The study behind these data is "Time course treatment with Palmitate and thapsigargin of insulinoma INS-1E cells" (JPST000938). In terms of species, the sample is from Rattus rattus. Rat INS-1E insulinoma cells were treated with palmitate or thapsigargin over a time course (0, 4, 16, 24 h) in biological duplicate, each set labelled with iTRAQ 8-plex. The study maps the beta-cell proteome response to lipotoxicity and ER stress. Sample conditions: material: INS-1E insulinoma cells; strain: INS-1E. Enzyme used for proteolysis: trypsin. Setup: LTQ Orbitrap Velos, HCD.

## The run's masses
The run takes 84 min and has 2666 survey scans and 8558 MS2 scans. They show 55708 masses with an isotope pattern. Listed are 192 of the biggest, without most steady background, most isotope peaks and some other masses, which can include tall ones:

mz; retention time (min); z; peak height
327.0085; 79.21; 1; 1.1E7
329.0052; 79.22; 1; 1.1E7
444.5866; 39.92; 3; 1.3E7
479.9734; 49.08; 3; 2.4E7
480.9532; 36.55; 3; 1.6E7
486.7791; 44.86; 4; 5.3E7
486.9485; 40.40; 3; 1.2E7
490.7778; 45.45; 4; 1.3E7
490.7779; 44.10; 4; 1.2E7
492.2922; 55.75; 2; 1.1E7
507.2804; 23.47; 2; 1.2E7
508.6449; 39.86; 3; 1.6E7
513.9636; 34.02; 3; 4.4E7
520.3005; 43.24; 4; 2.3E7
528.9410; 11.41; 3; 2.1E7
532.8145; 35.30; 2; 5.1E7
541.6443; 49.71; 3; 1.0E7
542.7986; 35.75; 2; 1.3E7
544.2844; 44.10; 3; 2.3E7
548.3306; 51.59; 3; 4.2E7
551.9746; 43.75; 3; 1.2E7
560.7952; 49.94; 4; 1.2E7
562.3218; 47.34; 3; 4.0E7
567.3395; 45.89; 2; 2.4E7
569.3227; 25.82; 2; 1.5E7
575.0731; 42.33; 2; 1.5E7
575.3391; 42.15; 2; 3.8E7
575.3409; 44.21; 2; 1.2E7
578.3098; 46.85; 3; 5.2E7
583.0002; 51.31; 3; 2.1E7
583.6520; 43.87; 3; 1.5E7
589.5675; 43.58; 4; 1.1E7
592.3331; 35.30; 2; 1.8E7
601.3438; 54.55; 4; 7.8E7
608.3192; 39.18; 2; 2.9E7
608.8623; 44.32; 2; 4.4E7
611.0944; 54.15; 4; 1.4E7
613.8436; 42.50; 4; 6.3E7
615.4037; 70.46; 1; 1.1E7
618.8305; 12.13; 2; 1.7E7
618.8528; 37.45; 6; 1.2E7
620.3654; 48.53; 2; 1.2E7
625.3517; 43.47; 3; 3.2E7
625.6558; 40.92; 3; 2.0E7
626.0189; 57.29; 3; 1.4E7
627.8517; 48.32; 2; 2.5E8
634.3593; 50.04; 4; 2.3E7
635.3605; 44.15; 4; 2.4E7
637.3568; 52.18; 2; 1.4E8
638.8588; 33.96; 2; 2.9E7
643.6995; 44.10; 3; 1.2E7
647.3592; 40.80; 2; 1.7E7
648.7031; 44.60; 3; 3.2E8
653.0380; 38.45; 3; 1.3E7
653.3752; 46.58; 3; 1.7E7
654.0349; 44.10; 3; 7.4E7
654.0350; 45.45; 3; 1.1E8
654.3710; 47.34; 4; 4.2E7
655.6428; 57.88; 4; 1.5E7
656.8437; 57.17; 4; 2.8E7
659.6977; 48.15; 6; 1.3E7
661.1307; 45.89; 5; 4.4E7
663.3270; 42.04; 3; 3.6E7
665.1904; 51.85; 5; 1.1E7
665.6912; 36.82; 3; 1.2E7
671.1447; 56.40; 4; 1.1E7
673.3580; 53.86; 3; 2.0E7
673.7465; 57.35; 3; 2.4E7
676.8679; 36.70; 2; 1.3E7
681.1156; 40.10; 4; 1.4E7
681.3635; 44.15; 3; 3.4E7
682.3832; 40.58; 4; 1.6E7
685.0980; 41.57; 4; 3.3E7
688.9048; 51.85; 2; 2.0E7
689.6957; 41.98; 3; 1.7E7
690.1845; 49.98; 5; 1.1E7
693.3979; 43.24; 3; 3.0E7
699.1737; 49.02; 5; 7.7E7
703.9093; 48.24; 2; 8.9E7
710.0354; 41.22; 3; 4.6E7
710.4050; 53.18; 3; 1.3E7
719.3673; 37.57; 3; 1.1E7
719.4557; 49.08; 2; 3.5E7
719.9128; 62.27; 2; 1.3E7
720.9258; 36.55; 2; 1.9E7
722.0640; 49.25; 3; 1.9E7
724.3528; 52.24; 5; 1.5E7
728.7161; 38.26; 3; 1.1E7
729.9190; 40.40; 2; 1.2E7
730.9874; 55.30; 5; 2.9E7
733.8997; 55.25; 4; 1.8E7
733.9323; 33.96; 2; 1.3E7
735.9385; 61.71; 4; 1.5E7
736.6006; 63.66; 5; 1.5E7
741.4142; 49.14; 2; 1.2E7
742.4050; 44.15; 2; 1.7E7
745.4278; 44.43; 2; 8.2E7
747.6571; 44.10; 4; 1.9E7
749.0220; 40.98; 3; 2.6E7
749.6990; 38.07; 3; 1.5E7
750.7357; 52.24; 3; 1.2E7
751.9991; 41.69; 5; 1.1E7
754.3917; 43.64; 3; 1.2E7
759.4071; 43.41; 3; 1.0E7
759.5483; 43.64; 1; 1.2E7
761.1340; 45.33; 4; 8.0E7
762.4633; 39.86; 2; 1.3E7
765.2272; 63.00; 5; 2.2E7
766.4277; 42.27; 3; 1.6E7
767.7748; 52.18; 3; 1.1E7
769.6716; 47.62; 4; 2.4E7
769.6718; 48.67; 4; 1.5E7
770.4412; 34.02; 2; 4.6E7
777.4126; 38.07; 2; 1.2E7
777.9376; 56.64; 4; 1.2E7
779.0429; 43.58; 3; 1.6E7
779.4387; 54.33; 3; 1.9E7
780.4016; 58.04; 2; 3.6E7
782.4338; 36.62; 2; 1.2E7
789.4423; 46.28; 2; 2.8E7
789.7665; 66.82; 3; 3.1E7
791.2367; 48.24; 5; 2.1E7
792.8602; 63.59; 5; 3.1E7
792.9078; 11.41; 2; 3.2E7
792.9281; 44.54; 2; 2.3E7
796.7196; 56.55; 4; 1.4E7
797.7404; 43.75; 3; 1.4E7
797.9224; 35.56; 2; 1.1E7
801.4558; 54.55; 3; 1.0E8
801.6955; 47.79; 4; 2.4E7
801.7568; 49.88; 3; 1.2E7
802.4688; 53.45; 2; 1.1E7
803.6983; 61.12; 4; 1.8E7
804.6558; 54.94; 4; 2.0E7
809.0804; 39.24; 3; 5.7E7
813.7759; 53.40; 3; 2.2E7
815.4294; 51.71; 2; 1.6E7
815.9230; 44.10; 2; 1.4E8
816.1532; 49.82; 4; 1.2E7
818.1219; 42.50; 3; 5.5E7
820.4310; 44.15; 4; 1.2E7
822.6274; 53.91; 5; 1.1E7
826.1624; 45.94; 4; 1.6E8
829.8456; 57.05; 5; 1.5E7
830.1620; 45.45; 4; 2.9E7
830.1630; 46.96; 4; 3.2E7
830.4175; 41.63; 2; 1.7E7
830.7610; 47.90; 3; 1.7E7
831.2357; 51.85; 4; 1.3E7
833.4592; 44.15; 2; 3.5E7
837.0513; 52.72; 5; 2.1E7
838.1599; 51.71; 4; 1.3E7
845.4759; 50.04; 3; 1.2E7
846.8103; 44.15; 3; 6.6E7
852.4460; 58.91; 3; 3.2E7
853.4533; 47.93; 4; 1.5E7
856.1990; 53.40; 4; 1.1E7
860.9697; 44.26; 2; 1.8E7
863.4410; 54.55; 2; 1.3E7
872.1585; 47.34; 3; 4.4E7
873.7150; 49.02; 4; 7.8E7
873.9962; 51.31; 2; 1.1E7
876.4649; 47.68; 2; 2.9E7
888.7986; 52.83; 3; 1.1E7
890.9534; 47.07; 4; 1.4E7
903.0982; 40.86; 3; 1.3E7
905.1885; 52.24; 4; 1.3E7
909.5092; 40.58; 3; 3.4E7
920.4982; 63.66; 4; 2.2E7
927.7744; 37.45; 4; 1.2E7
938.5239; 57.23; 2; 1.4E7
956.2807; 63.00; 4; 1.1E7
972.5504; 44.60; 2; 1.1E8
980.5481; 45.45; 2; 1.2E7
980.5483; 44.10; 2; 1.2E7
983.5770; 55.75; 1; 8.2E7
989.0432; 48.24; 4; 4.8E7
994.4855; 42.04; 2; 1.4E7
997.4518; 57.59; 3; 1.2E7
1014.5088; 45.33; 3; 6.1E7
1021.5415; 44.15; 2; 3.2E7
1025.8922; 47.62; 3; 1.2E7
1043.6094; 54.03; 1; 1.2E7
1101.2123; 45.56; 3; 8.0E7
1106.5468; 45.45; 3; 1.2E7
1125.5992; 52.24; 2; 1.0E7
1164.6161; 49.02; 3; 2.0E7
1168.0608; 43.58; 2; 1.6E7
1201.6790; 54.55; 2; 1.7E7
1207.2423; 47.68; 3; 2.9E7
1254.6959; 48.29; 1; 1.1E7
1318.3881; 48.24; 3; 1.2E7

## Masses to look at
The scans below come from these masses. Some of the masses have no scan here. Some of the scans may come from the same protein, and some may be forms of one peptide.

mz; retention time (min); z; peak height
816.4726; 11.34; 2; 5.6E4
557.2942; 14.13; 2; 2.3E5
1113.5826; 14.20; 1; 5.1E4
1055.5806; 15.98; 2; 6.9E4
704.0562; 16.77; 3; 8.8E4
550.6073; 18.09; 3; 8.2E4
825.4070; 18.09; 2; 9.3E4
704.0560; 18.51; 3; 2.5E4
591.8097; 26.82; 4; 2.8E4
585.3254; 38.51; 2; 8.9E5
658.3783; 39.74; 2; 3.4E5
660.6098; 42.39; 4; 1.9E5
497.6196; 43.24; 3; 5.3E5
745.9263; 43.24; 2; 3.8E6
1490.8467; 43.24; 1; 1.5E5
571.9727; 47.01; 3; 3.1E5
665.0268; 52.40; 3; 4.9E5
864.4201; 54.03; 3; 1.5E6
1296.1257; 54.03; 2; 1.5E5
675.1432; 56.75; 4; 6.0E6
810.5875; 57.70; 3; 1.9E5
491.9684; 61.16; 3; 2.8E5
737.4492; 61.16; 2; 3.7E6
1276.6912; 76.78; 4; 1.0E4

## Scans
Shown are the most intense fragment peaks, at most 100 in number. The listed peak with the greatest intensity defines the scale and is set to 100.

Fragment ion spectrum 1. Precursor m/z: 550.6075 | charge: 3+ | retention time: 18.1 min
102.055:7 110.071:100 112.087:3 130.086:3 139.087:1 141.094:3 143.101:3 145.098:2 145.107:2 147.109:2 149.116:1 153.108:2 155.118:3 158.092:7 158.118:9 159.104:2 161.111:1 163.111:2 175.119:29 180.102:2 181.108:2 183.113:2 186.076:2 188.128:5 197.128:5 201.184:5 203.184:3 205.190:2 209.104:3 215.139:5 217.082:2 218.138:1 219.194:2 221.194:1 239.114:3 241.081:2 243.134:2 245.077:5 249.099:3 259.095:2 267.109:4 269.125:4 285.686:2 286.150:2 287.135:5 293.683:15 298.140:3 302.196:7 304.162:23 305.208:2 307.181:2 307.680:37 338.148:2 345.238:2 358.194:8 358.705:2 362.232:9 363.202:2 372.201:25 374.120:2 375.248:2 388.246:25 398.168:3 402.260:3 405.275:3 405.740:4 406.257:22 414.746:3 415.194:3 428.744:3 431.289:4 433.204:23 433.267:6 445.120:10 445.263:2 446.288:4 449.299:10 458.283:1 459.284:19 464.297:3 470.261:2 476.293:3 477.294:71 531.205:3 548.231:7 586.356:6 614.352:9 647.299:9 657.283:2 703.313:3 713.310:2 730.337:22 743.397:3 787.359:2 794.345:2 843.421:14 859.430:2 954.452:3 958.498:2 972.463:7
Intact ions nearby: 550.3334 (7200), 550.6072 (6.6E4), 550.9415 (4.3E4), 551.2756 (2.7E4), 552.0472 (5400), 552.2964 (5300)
What it could be:
#1 [+304.2054]-TAHEIM[+15.9949]VDEER (prob. 99%)
Protein: Large ribosomal subunit protein uL1m (Mrpl1, D3ZFE9, Rattus norvegicus)
Fragment annotation:
175.12 → y1
304.16 → y2
433.20 → y3
548.23 → y4
647.30 → y5
794.35 → y6
406.26 → b1
477.29 → b2
614.35 → b3
307.68 → b3 2+
743.40 → b4
372.20 → b4 2+
428.74 → b5 2+
158.09 → y1-NH3
286.15 → y2-H2O
287.14 → y2-NH3
415.19 → y3-H2O
531.21 → y4-NH3
730.34 → y6-CH4SO
843.42 → y7-CH4SO
972.46 → y8-CH4SO
459.28 → b2-H2O
363.20 → b4-H2O 2+
449.30 → a2
586.36 → a3
181.11 → internal AH-CO
209.10 → internal AH
215.14 → internal EI-CO
217.08 → internal DE-CO
239.11 → internal HE-CO
241.08 → internal EE-H2O
243.13 → internal EI
245.08 → internal DE
249.10 → internal HE-H2O
259.10 → internal EE
267.11 → internal HE
338.15 → internal AHE
374.12 → internal DEE
102.06 → immonium E
110.07 → immonium H
112.09 → immonium R-NH3
305.21 → cleaved tag

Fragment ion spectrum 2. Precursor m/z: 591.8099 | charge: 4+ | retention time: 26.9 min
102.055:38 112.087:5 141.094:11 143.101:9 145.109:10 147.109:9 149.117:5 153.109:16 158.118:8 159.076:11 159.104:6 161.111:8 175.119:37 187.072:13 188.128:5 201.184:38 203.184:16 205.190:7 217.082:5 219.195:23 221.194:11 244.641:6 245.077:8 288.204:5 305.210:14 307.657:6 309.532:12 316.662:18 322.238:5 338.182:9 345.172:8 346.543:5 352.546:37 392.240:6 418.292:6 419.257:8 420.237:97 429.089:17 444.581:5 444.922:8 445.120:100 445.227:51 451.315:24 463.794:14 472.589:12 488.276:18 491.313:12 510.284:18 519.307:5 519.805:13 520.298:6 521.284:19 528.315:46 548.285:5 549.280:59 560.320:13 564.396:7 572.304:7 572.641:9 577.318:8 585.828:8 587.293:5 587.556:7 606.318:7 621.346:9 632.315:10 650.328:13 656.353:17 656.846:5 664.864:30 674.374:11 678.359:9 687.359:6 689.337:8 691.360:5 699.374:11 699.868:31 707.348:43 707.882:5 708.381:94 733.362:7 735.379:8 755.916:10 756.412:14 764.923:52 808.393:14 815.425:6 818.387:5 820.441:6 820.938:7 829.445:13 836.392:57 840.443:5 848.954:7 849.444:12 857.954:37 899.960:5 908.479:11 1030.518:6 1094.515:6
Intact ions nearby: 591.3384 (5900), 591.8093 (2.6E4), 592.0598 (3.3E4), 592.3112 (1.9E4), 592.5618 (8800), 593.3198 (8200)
What it could be:
#1 [+304.2054]-DETGELSSADEK[+304.2054]RYR (prob. 99%)
Protein: Regulator of nonsense transcripts 1 (Upf1, A0A0U1RS25, Rattus norvegicus)
Fragment annotation:
175.12 → y1
338.18 → y2
463.79 → y4 2+
309.53 → y4 3+
528.32 → y5 2+
352.55 → y5 3+
585.83 → y6 2+
621.35 → y7 2+
664.86 → y8 2+
708.38 → y9 2+
472.59 → y9 3+
764.92 → y10 2+
510.28 → y10 3+
829.45 → y11 2+
857.95 → y12 2+
572.30 → y12 3+
908.48 → y13 2+
420.24 → b1
549.28 → b2
650.33 → b3
707.35 → b4
836.39 → b5
519.31 → y5-H2O 2+
519.81 → y5-NH3 2+
577.32 → y6-NH3 2+
656.35 → y8-NH3 2+
699.37 → y9-H2O 2+
699.87 → y9-NH3 2+
755.92 → y10-H2O 2+
756.41 → y10-NH3 2+
820.44 → y11-H2O 2+
848.95 → y12-H2O 2+
849.44 → y12-NH3 2+
899.96 → y13-NH3 2+
632.32 → b3-H2O
689.34 → b4-H2O
818.39 → b5-H2O
392.24 → a1
521.28 → a2
808.39 → a5
587.56 → prec-NH3 4+
159.08 → internal TG
187.07 → internal GE
217.08 → internal DE-CO
245.08 → internal DE
102.06 → immonium E
112.09 → immonium R-NH3
305.21 → cleaved tag
572.64 → y12 3+ iso1
656.85 → y8-NH3 2+ iso1
820.94 → y11-H2O 2+ iso1

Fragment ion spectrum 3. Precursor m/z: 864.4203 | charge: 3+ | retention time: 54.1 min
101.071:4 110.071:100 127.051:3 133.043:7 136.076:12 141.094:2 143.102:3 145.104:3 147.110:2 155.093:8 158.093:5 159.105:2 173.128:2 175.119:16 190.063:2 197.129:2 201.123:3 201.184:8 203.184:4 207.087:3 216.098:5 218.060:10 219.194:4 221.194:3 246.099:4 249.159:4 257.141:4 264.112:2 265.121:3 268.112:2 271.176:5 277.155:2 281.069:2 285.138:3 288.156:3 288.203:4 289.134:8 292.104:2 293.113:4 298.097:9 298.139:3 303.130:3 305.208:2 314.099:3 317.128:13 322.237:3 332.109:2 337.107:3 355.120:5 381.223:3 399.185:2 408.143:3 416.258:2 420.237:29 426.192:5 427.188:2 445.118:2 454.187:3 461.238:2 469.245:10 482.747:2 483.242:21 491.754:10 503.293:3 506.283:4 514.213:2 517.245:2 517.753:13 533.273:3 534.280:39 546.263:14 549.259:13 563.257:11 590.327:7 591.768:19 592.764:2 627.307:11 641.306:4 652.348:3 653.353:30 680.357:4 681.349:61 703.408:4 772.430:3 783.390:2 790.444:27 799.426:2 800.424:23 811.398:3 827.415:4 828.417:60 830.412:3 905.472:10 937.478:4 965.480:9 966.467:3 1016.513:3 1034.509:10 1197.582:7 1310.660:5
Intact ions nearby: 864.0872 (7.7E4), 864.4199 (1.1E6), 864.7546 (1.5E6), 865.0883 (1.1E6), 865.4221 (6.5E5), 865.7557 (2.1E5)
What it could be:
#1 [+304.2054]-DNFFHC[+57.0215]GVLYEDSLSSQIR (prob. 99%)
Protein: Integral membrane protein 2C (Itm2c, Q5PQL7, Rattus norvegicus)
Fragment annotation:
175.12 → y1
288.20 → y2
416.26 → y3
503.29 → y4
590.33 → y5
703.41 → y6
790.44 → y7
905.47 → y8
1034.51 → y9
517.75 → y9 2+
1197.58 → y10
1310.66 → y11
420.24 → b1
534.28 → b2
681.35 → b3
828.42 → b4
965.48 → b5
483.24 → b5 2+
563.26 → b6 2+
591.77 → b7 2+
641.31 → b8 2+
158.09 → y1-NH3
271.18 → y2-NH3
772.43 → y7-H2O
1016.51 → y9-H2O
811.40 → b4-NH3
506.28 → a2
653.35 → a3
800.42 → a4
937.48 → a5
173.13 → internal SL-CO
190.06 → internal C[+57.0215]G-CO
201.12 → internal SL
216.10 → internal SQ
218.06 → internal C[+57.0215]G
249.16 → internal LY-CO
257.14 → internal FH-CO
265.12 → internal YE-CO
277.16 → internal LY
285.14 → internal FH
288.16 → internal SLS
293.11 → internal YE
298.10 → internal HC[+57.0215]
303.13 → internal SSQ
314.10 → internal EDS-H2O
317.13 → internal C[+57.0215]GV
332.11 → internal EDS
355.12 → internal HC[+57.0215]G
408.14 → internal YED
454.19 → internal HC[+57.0215]GV
101.07 → immonium Q
110.07 → immonium H
133.04 → immonium C(cam)
136.08 → immonium Y
305.21 → cleaved tag

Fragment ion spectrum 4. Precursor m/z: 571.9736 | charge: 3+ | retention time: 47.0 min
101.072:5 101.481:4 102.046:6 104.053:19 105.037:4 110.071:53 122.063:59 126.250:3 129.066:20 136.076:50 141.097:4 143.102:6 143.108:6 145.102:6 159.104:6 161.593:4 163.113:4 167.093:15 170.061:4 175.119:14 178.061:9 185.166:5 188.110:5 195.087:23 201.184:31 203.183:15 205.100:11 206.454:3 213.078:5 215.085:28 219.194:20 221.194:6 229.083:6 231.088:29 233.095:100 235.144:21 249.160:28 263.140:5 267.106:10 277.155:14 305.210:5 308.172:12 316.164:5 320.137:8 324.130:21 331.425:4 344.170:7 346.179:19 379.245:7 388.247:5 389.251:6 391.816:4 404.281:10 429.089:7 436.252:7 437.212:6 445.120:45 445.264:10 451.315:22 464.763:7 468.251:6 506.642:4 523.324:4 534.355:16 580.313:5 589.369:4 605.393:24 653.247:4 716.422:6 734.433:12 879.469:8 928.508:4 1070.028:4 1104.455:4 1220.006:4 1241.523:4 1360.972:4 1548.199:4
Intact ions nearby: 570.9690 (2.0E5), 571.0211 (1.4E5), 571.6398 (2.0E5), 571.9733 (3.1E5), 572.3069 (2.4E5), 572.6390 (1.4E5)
What it could be: unidentified

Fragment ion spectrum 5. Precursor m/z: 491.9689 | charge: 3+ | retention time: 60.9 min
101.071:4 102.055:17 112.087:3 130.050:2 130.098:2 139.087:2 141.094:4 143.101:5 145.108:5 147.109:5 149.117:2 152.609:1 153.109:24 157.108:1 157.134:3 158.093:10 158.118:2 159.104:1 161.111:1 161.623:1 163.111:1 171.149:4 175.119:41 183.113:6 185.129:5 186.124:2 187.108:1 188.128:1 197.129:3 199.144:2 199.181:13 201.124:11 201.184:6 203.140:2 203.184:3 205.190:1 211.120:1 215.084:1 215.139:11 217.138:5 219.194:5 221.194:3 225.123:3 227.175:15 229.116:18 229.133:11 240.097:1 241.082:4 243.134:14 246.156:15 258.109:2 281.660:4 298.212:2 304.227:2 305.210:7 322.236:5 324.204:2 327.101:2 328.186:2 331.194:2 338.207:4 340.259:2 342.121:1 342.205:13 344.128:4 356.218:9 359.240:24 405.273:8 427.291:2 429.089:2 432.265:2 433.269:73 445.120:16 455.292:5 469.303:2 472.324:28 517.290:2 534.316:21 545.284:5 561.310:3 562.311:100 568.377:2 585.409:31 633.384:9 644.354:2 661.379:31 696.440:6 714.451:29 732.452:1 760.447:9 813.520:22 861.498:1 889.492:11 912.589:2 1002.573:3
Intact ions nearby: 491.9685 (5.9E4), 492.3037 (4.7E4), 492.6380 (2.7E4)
What it could be:
#1 [+304.2054]-QEVVELLLAR (prob. 99%)
Protein: a variant or close relative of K Homology domain-containing protein (Ankhd1, A0ABK0LAD1, Rattus norvegicus)
Fragment annotation:
175.12 → y1
246.16 → y2
359.24 → y3
472.32 → y4
585.41 → y5
714.45 → y6
813.52 → y7
912.59 → y8
433.27 → b1
562.31 → b2
661.38 → b3
760.45 → b4
889.49 → b5
1002.57 → b6
157.11 → y1-H2O
158.09 → y1-NH3
568.38 → y5-NH3
696.44 → y6-H2O
545.28 → b2-NH3
644.35 → b3-NH3
405.27 → a1
534.32 → a2
633.38 → a3
732.45 → a4
861.50 → a5
157.13 → internal LA-CO
171.15 → internal VV-CO
185.13 → internal LA
199.14 → internal VV
199.18 → internal LL-CO
201.12 → internal EV-CO
215.14 → internal EL-CO
225.12 → internal EL-H2O
227.18 → internal LL
229.12 → internal EV
243.13 → internal EL
298.21 → internal LLA
328.19 → internal EVV
338.21 → internal ELL-H2O
340.26 → internal LLL
342.21 → internal VEL
356.22 → internal ELL
455.29 → internal VELL
469.30 → internal ELLL
101.07 → immonium Q
102.06 → immonium E
112.09 → immonium R-NH3
305.21 → cleaved tag

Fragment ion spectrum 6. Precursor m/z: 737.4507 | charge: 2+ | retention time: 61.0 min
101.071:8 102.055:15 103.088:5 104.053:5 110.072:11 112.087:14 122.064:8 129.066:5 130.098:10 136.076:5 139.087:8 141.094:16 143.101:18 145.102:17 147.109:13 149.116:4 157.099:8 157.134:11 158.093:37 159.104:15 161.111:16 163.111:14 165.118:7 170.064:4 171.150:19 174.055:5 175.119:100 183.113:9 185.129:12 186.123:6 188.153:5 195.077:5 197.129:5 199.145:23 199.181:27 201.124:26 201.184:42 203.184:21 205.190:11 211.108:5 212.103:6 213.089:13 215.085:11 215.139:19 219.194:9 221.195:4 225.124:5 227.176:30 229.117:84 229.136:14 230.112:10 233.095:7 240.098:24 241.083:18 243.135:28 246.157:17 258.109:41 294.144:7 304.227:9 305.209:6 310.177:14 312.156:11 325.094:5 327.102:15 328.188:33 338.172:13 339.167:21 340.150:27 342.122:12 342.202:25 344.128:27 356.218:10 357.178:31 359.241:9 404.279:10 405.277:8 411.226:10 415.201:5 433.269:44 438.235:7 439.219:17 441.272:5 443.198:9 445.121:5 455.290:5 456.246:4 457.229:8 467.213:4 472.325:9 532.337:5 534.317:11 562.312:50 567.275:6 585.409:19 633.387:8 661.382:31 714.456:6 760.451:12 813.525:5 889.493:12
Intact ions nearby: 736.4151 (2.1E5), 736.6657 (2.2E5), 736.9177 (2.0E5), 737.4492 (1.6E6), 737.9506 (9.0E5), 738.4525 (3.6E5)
The same neutral mass as scan 5, in a different charge state and at about the same time. Shared peaks include that scan's b5, y1, y2, y3, y4, y5, y6 and y7.
What it could be:
#1 [+304.2054]-QEVVELLLAR (prob. 99%)
Protein: a variant or close relative of K Homology domain-containing protein (Ankhd1, A0ABK0LAD1, Rattus norvegicus)
Fragment annotation:
175.12 → y1
246.16 → y2
359.24 → y3
472.33 → y4
585.41 → y5
714.46 → y6
813.53 → y7
433.27 → b1
562.31 → b2
661.38 → b3
760.45 → b4
889.49 → b5
158.09 → y1-NH3
405.28 → a1
534.32 → a2
633.39 → a3
310.18 → internal EVV-H2O
328.19 → internal EVV
342.20 → internal VEL
356.22 → internal ELL
441.27 → internal VVEL
455.29 → internal VELL
457.23 → internal EVVE
101.07 → immonium Q
102.06 → immonium E
112.09 → immonium R-NH3
305.21 → cleaved tag

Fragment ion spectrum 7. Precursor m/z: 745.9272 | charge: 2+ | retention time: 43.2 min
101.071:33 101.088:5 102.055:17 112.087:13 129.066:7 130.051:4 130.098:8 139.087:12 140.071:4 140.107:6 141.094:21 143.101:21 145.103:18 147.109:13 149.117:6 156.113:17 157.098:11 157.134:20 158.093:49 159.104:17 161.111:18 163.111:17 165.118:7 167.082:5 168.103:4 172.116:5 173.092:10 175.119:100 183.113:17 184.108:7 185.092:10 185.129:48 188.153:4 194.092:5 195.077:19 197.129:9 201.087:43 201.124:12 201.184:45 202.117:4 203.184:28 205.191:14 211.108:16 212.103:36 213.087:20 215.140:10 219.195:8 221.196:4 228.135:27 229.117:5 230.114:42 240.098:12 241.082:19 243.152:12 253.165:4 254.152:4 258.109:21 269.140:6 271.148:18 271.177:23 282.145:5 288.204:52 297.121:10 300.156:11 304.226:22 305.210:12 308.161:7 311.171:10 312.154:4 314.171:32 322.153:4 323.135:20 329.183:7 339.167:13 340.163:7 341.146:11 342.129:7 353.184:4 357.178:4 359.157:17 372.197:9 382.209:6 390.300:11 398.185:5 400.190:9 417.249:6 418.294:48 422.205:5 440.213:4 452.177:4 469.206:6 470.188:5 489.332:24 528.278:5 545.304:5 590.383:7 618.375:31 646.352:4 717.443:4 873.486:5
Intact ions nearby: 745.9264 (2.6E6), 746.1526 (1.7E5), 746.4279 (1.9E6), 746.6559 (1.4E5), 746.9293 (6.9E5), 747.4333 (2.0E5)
What it could be:
#1 [+304.2054]-LAEVQTQELR (prob. 99%)
Protein: Diablo IAP-binding mitochondrial protein (Diablol1, D4A7Z5, Rattus norvegicus)
Fragment annotation:
175.12 → y1
288.20 → y2
417.25 → y3
545.30 → y4
646.35 → y5
873.49 → y7
418.29 → b1
489.33 → b2
618.38 → b3
717.44 → b4
158.09 → y1-NH3
271.18 → y2-NH3
528.28 → y4-NH3
390.30 → a1
590.38 → a3
282.15 → internal AEV-H2O
300.16 → internal AEV
311.17 → internal VQT-H2O
329.18 → internal VQT
339.17 → internal EVQ-H2O
341.15 → internal TQE-H2O
357.18 → internal EVQ
359.16 → internal TQE
101.07 → immonium Q
102.06 → immonium E
112.09 → immonium R-NH3
305.21 → cleaved tag

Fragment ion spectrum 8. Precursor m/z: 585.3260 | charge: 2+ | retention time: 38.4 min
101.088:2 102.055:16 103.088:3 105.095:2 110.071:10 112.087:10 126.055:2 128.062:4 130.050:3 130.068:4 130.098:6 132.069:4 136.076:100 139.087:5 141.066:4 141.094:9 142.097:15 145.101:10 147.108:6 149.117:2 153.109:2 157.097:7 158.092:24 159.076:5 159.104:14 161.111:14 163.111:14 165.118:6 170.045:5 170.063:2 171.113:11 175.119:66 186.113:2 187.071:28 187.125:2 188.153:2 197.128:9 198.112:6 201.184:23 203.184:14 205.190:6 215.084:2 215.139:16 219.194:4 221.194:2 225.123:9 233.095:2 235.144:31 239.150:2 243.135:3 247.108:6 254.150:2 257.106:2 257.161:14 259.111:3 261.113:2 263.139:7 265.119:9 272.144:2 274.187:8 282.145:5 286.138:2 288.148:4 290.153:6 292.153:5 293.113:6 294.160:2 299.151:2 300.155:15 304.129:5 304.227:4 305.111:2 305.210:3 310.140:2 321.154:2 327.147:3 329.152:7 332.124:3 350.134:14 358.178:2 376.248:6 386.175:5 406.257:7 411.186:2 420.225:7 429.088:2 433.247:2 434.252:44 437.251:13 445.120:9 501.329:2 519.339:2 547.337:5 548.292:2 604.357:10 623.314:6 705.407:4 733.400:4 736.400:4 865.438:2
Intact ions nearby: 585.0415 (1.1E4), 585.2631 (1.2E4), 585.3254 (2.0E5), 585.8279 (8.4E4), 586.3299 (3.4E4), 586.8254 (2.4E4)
What it could be:
#1 [+304.2054]-EIGEYVR (prob. 99%)
Protein: H/ACA ribonucleoprotein complex subunit DKC1 (Dkc1, P40615, Rattus norvegicus)
Fragment annotation:
175.12 → y1
274.19 → y2
437.25 → y3
623.31 → y5
736.40 → y6
434.25 → b1
547.34 → b2
604.36 → b3
733.40 → b4
158.09 → y1-NH3
257.16 → y2-NH3
420.23 → y3-NH3
406.26 → a1
519.34 → a2
705.41 → a4
282.15 → internal IGE-H2O
300.16 → internal IGE
332.12 → internal GEY-H2O
350.13 → internal GEY
102.06 → immonium E
112.09 → immonium R-NH3
136.08 → immonium Y
305.21 → cleaved tag

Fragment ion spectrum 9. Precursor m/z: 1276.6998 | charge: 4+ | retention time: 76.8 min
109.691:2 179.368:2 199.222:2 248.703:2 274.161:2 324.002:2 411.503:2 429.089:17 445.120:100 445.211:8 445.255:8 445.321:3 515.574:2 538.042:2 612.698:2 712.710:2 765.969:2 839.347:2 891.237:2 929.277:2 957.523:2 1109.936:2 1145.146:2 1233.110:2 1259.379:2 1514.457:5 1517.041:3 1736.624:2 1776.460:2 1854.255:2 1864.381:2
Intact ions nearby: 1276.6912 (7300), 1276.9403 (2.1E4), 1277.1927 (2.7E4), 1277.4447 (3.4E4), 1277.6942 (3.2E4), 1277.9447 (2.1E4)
What it could be: not identified

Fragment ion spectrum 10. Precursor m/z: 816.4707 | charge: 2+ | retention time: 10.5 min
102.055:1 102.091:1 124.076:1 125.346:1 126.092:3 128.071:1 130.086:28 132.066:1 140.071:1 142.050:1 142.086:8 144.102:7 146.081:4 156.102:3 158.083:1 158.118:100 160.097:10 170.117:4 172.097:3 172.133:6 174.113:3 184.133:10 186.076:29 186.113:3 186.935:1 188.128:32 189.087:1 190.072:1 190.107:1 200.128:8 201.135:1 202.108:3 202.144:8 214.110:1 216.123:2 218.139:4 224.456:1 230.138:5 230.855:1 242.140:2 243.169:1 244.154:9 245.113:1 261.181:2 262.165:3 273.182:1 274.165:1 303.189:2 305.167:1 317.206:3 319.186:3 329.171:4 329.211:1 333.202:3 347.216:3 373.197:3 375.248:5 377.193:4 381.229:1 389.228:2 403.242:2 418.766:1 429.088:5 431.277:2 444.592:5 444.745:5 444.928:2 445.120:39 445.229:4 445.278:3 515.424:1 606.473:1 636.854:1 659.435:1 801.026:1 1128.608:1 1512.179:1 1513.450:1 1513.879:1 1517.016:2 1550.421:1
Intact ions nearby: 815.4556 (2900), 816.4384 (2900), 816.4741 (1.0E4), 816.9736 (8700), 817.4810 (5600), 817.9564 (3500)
What it could be: none found

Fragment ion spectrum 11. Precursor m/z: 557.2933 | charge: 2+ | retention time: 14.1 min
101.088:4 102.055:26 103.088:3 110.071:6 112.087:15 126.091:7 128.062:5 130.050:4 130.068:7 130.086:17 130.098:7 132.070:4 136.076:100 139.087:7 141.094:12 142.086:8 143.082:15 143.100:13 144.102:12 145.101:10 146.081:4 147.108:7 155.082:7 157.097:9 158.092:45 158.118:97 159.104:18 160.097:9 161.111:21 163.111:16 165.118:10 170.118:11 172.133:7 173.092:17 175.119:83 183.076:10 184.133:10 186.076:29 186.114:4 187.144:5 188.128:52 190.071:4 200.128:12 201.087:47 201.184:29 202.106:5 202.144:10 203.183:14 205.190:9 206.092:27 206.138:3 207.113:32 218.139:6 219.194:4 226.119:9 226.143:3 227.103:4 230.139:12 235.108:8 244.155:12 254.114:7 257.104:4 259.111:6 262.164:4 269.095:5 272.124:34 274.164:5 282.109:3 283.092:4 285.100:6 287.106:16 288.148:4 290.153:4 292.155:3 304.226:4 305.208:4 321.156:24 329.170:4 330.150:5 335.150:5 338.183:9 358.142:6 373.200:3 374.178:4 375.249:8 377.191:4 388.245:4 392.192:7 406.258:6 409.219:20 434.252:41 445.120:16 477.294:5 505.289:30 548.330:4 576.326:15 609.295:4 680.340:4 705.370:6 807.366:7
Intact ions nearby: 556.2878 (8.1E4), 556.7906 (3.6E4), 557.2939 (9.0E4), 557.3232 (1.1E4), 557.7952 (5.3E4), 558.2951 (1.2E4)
What it could be:
#1 [+304.2054]-EAAEAYR (prob. 99%)
Protein: N(alpha)-acetyltransferase 15, NatA auxiliary subunit (Naa15, D3ZD89, Rattus norvegicus)
Fragment annotation:
175.12 → y1
338.18 → y2
409.22 → y3
609.30 → y5
680.34 → y6
434.25 → b1
505.29 → b2
576.33 → b3
705.37 → b4
158.09 → y1-NH3
321.16 → y2-NH3
392.19 → y3-NH3
406.26 → a1
477.29 → a2
548.33 → a3
254.11 → internal AAE-H2O
272.12 → internal AAE
102.06 → immonium E
112.09 → immonium R-NH3
136.08 → immonium Y
305.21 → cleaved tag

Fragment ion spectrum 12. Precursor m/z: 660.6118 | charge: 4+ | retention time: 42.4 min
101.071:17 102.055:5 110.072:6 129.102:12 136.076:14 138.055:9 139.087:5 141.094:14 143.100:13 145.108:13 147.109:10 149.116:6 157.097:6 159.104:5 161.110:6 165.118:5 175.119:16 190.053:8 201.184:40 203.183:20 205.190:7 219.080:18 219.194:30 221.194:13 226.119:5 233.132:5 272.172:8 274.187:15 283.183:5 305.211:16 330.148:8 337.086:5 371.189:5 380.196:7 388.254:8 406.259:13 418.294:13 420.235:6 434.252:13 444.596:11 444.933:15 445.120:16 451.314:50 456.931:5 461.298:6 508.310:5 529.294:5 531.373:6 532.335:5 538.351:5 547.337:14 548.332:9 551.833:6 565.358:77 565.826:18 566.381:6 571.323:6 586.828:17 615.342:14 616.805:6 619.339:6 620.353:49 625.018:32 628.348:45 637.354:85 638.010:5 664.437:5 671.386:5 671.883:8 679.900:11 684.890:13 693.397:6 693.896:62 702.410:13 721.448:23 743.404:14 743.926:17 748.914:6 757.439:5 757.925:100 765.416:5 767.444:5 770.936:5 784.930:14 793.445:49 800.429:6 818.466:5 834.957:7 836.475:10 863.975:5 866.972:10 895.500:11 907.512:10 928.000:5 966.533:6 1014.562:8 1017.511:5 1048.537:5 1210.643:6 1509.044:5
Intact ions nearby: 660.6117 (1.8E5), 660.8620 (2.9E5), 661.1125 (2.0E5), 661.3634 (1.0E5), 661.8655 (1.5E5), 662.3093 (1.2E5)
What it could be:
#1 [+304.2054]-TVDGPRELTLQAM[+15.9949]ADGVNK[+304.2054] (prob. 99%)
Protein: Neuroendocrine convertase 2 (Pcsk2, P28841, Rattus norvegicus)
Fragment annotation:
451.31 → y1
565.36 → y2
283.18 → y2 2+
721.45 → y4
836.48 → y5
907.51 → y6
406.26 → b1
620.35 → b3
586.83 → b8 2+
637.35 → b9 2+
693.90 → b10 2+
757.93 → b11 2+
793.45 → b12 2+
548.33 → y2-NH3
818.47 → y5-H2O
628.35 → b9-H2O 2+
684.89 → b10-H2O 2+
748.91 → b11-H2O 2+
784.93 → b12-NH3 2+
129.10 → internal GV-CO
157.10 → internal GV
219.08 → internal AM[+15.9949]
101.07 → immonium Q
102.06 → immonium E
305.21 → cleaved tag

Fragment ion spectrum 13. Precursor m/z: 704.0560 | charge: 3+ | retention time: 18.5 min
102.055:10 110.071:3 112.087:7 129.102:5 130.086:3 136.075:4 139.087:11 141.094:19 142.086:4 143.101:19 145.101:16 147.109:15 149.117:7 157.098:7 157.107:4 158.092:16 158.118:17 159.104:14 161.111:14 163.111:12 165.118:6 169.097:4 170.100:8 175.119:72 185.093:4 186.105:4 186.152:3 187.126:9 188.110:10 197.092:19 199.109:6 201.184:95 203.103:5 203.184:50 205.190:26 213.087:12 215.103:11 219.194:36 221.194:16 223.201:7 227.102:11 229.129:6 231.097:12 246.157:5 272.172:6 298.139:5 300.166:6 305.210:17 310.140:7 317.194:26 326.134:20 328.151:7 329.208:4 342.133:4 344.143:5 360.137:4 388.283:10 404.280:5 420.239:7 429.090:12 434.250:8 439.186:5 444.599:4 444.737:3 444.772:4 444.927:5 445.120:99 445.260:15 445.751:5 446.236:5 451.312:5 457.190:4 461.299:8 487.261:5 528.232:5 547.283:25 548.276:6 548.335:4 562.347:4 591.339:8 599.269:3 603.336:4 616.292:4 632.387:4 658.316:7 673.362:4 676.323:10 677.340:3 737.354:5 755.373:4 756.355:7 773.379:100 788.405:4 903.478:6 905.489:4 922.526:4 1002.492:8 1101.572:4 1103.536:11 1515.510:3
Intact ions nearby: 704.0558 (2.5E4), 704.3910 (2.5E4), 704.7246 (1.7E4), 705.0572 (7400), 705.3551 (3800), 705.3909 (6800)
What it could be:
#1 [+42.0106]-ATEEK[+304.2054]K[+304.2054]PETEAAR (prob. 99%)
Protein: WD repeat-containing protein 5 (Wdr5, Q498M4, Rattus norvegicus)
Fragment annotation:
175.12 → y1
246.16 → y2
317.19 → y3
446.24 → y4
547.28 → y5
676.32 → y6
773.38 → y7
215.10 → b2
344.14 → b3
905.49 → b5
157.11 → y1-H2O
158.09 → y1-NH3
229.13 → y2-NH3
300.17 → y3-NH3
658.32 → y6-H2O
755.37 → y7-H2O
756.36 → y7-NH3
197.09 → b2-H2O
326.13 → b3-H2O
444.74 → b5-NH3 2+
310.14 → internal PET-H2O
328.15 → internal PET
342.13 → internal TEE-H2O
360.14 → internal TEE
457.19 → internal PETE
528.23 → internal PETEA
599.27 → internal PETEAA
102.06 → immonium E
112.09 → immonium R-NH3
305.21 → cleaved tag

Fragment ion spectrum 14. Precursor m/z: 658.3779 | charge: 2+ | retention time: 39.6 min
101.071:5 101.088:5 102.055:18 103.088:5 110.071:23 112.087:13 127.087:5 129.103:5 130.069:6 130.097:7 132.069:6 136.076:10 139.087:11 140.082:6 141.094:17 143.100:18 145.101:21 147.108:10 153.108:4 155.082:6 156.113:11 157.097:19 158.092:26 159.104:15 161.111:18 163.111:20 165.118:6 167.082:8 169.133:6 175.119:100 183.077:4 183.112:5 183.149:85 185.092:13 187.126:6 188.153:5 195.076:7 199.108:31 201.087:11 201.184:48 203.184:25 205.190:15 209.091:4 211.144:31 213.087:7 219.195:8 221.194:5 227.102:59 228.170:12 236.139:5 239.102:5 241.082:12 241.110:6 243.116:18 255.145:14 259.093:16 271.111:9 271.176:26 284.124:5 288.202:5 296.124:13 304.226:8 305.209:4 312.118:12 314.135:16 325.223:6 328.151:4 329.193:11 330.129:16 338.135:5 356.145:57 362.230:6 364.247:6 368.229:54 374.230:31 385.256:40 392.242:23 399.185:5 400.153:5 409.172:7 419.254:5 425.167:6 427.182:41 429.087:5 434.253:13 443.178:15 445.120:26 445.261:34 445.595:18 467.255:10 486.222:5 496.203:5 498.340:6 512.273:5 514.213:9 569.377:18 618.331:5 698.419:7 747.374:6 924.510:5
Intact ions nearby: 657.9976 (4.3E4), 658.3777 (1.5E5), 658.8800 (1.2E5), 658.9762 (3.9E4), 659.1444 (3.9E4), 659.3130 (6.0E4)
What it could be:
#1 [+304.2054]-SPEEAIPIR (prob. 99%)
Protein: non-specific serine/threonine protein kinase (Nek1, D3ZB99, Rattus norvegicus)
Fragment annotation:
175.12 → y1
288.20 → y2
385.26 → y3
498.34 → y4
569.38 → y5
698.42 → y6
924.51 → y8
392.24 → b1
747.37 → b4
158.09 → y1-NH3
271.18 → y2-NH3
368.23 → y3-NH3
364.25 → a1
312.12 → internal EEA-H2O
330.13 → internal EEA
338.14 → internal PEE-H2O
356.15 → internal PEE
427.18 → internal PEEA
102.06 → immonium E
112.09 → immonium R-NH3
305.21 → cleaved tag

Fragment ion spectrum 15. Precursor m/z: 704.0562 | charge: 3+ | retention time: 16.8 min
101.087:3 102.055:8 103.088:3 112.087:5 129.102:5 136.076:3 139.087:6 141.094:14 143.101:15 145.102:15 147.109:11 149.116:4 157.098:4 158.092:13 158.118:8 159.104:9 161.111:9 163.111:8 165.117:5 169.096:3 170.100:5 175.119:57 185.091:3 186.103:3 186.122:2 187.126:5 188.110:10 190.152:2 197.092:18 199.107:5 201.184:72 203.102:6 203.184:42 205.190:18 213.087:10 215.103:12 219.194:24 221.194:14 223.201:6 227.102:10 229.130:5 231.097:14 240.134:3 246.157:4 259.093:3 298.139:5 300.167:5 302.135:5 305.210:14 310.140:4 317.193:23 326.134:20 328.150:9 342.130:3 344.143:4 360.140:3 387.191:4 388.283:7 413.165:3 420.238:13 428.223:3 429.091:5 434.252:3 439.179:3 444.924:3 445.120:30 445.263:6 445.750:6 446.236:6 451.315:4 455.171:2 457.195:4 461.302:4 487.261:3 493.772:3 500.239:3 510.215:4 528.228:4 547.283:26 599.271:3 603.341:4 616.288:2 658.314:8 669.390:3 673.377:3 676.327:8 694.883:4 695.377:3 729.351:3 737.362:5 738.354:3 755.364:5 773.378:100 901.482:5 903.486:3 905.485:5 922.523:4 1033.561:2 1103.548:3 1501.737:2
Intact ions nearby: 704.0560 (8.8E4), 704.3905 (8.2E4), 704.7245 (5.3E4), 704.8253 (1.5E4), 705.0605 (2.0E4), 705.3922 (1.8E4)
Same precursor as scan 13, but 2 min earlier. Shared peaks include scan 13's b5, y1, y2, y3, y4, y5, y6 and y7.
What it could be:
#1 [+42.0106]-ATEEK[+304.2054]K[+304.2054]PETEAAR (prob. 99%)
Protein: WD repeat-containing protein 5 (Wdr5, Q498M4, Rattus norvegicus)
Fragment annotation:
175.12 → y1
246.16 → y2
317.19 → y3
159.10 → y3 2+
446.24 → y4
547.28 → y5
676.33 → y6
773.38 → y7
387.19 → y7 2+
603.34 → y8 2+
215.10 → b2
344.14 → b3
905.49 → b5
669.39 → b6 2+
158.09 → y1-NH3
229.13 → y2-NH3
300.17 → y3-NH3
428.22 → y4-H2O
658.31 → y6-H2O
755.36 → y7-H2O
197.09 → b2-H2O
326.13 → b3-H2O
455.17 → b4-H2O
302.14 → internal TEA
310.14 → internal PET-H2O
328.15 → internal PET
342.13 → internal TEE-H2O
360.14 → internal TEE
457.20 → internal PETE
528.23 → internal PETEA
599.27 → internal PETEAA
102.06 → immonium E
112.09 → immonium R-NH3
305.21 → cleaved tag

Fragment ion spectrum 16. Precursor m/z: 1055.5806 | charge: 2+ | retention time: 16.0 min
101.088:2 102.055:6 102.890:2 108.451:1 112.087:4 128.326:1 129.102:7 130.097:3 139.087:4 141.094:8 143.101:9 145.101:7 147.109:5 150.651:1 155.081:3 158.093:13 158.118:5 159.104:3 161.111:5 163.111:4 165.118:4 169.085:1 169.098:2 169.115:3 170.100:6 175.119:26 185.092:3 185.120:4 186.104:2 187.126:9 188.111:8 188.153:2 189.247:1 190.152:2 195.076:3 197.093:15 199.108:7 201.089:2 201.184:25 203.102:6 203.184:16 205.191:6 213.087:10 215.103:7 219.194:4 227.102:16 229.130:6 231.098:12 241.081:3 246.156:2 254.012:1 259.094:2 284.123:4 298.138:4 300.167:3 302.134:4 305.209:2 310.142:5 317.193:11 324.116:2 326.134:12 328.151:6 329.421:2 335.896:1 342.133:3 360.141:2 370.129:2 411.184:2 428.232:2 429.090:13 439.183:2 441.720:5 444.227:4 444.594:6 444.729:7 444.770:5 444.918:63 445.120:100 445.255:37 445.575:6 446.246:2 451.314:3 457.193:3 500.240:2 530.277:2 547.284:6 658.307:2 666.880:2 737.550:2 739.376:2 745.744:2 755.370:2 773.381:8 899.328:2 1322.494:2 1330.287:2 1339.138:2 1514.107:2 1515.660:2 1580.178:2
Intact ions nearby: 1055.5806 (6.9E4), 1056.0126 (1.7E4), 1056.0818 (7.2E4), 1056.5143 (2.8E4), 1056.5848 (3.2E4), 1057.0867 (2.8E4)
Same neutral mass as scan 15, at another charge. The peaks in common include scan 15's b2, y1, y2, y3, y5 and y7.
What it could be:
#1 [+42.0106]-ATEEK[+304.2054]K[+304.2054]PETEAAR (prob. 99%)
Protein: WD repeat-containing protein 5 (Wdr5, Q498M4, Rattus norvegicus)
Fragment annotation:
175.12 → y1
246.16 → y2
317.19 → y3
547.28 → y5
773.38 → y7
215.10 → b2
158.09 → y1-NH3
229.13 → y2-NH3
300.17 → y3-NH3
428.23 → y4-H2O
755.37 → y7-H2O
197.09 → b2-H2O
326.13 → b3-H2O
102.06 → immonium E
112.09 → immonium R-NH3
305.21 → cleaved tag

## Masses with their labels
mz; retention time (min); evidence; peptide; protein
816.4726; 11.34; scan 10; no label; -
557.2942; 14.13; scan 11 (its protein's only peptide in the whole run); [+304.2054]-EAAEAYR; Naa15 (rests on one peptide)
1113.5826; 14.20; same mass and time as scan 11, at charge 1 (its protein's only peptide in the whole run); [+304.2054]-EAAEAYR; Naa15 (rests on one peptide)
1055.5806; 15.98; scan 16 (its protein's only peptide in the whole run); [+42.0106]-ATEEK[+304.2054]K[+304.2054]PETEAAR; Wdr5 (rests on one peptide)
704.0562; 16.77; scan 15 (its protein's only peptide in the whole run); [+42.0106]-ATEEK[+304.2054]K[+304.2054]PETEAAR; Wdr5 (rests on one peptide)
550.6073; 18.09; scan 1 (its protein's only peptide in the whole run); [+304.2054]-TAHEIM[+15.9949]VDEER; Mrpl1 (rests on one peptide)
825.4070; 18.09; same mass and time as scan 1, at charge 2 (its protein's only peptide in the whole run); [+304.2054]-TAHEIM[+15.9949]VDEER; Mrpl1 (rests on one peptide)
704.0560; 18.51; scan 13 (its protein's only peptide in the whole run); [+42.0106]-ATEEK[+304.2054]K[+304.2054]PETEAAR; Wdr5 (rests on one peptide)
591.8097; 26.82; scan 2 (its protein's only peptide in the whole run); [+304.2054]-DETGELSSADEK[+304.2054]RYR; Upf1 (rests on one peptide)
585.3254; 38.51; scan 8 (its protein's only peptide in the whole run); [+304.2054]-EIGEYVR; Dkc1 (rests on one peptide)
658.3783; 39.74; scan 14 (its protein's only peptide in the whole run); [+304.2054]-SPEEAIPIR; Nek1 (rests on one peptide)
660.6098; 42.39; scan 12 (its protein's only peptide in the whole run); [+304.2054]-TVDGPRELTLQAM[+15.9949]ADGVNK[+304.2054]; Pcsk2 (rests on one peptide)
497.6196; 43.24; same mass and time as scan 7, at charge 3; [+304.2054]-LAEVQTQELR; Diablol1
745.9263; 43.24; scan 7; [+304.2054]-LAEVQTQELR; Diablol1
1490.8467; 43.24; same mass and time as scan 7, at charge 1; [+304.2054]-LAEVQTQELR; Diablol1
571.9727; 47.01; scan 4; no label; -
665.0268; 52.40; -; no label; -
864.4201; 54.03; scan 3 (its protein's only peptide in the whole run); [+304.2054]-DNFFHC[+57.0215]GVLYEDSLSSQIR; Itm2c (rests on one peptide)
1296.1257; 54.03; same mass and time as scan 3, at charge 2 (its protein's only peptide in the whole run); [+304.2054]-DNFFHC[+57.0215]GVLYEDSLSSQIR; Itm2c (rests on one peptide)
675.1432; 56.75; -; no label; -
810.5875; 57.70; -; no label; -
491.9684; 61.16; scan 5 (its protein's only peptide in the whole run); [+304.2054]-QEVVELLLAR; a variant or close relative of Ankhd1 (rests on one peptide)
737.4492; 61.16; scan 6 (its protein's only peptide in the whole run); [+304.2054]-QEVVELLLAR; a variant or close relative of Ankhd1 (rests on one peptide)
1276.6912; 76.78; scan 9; no label; -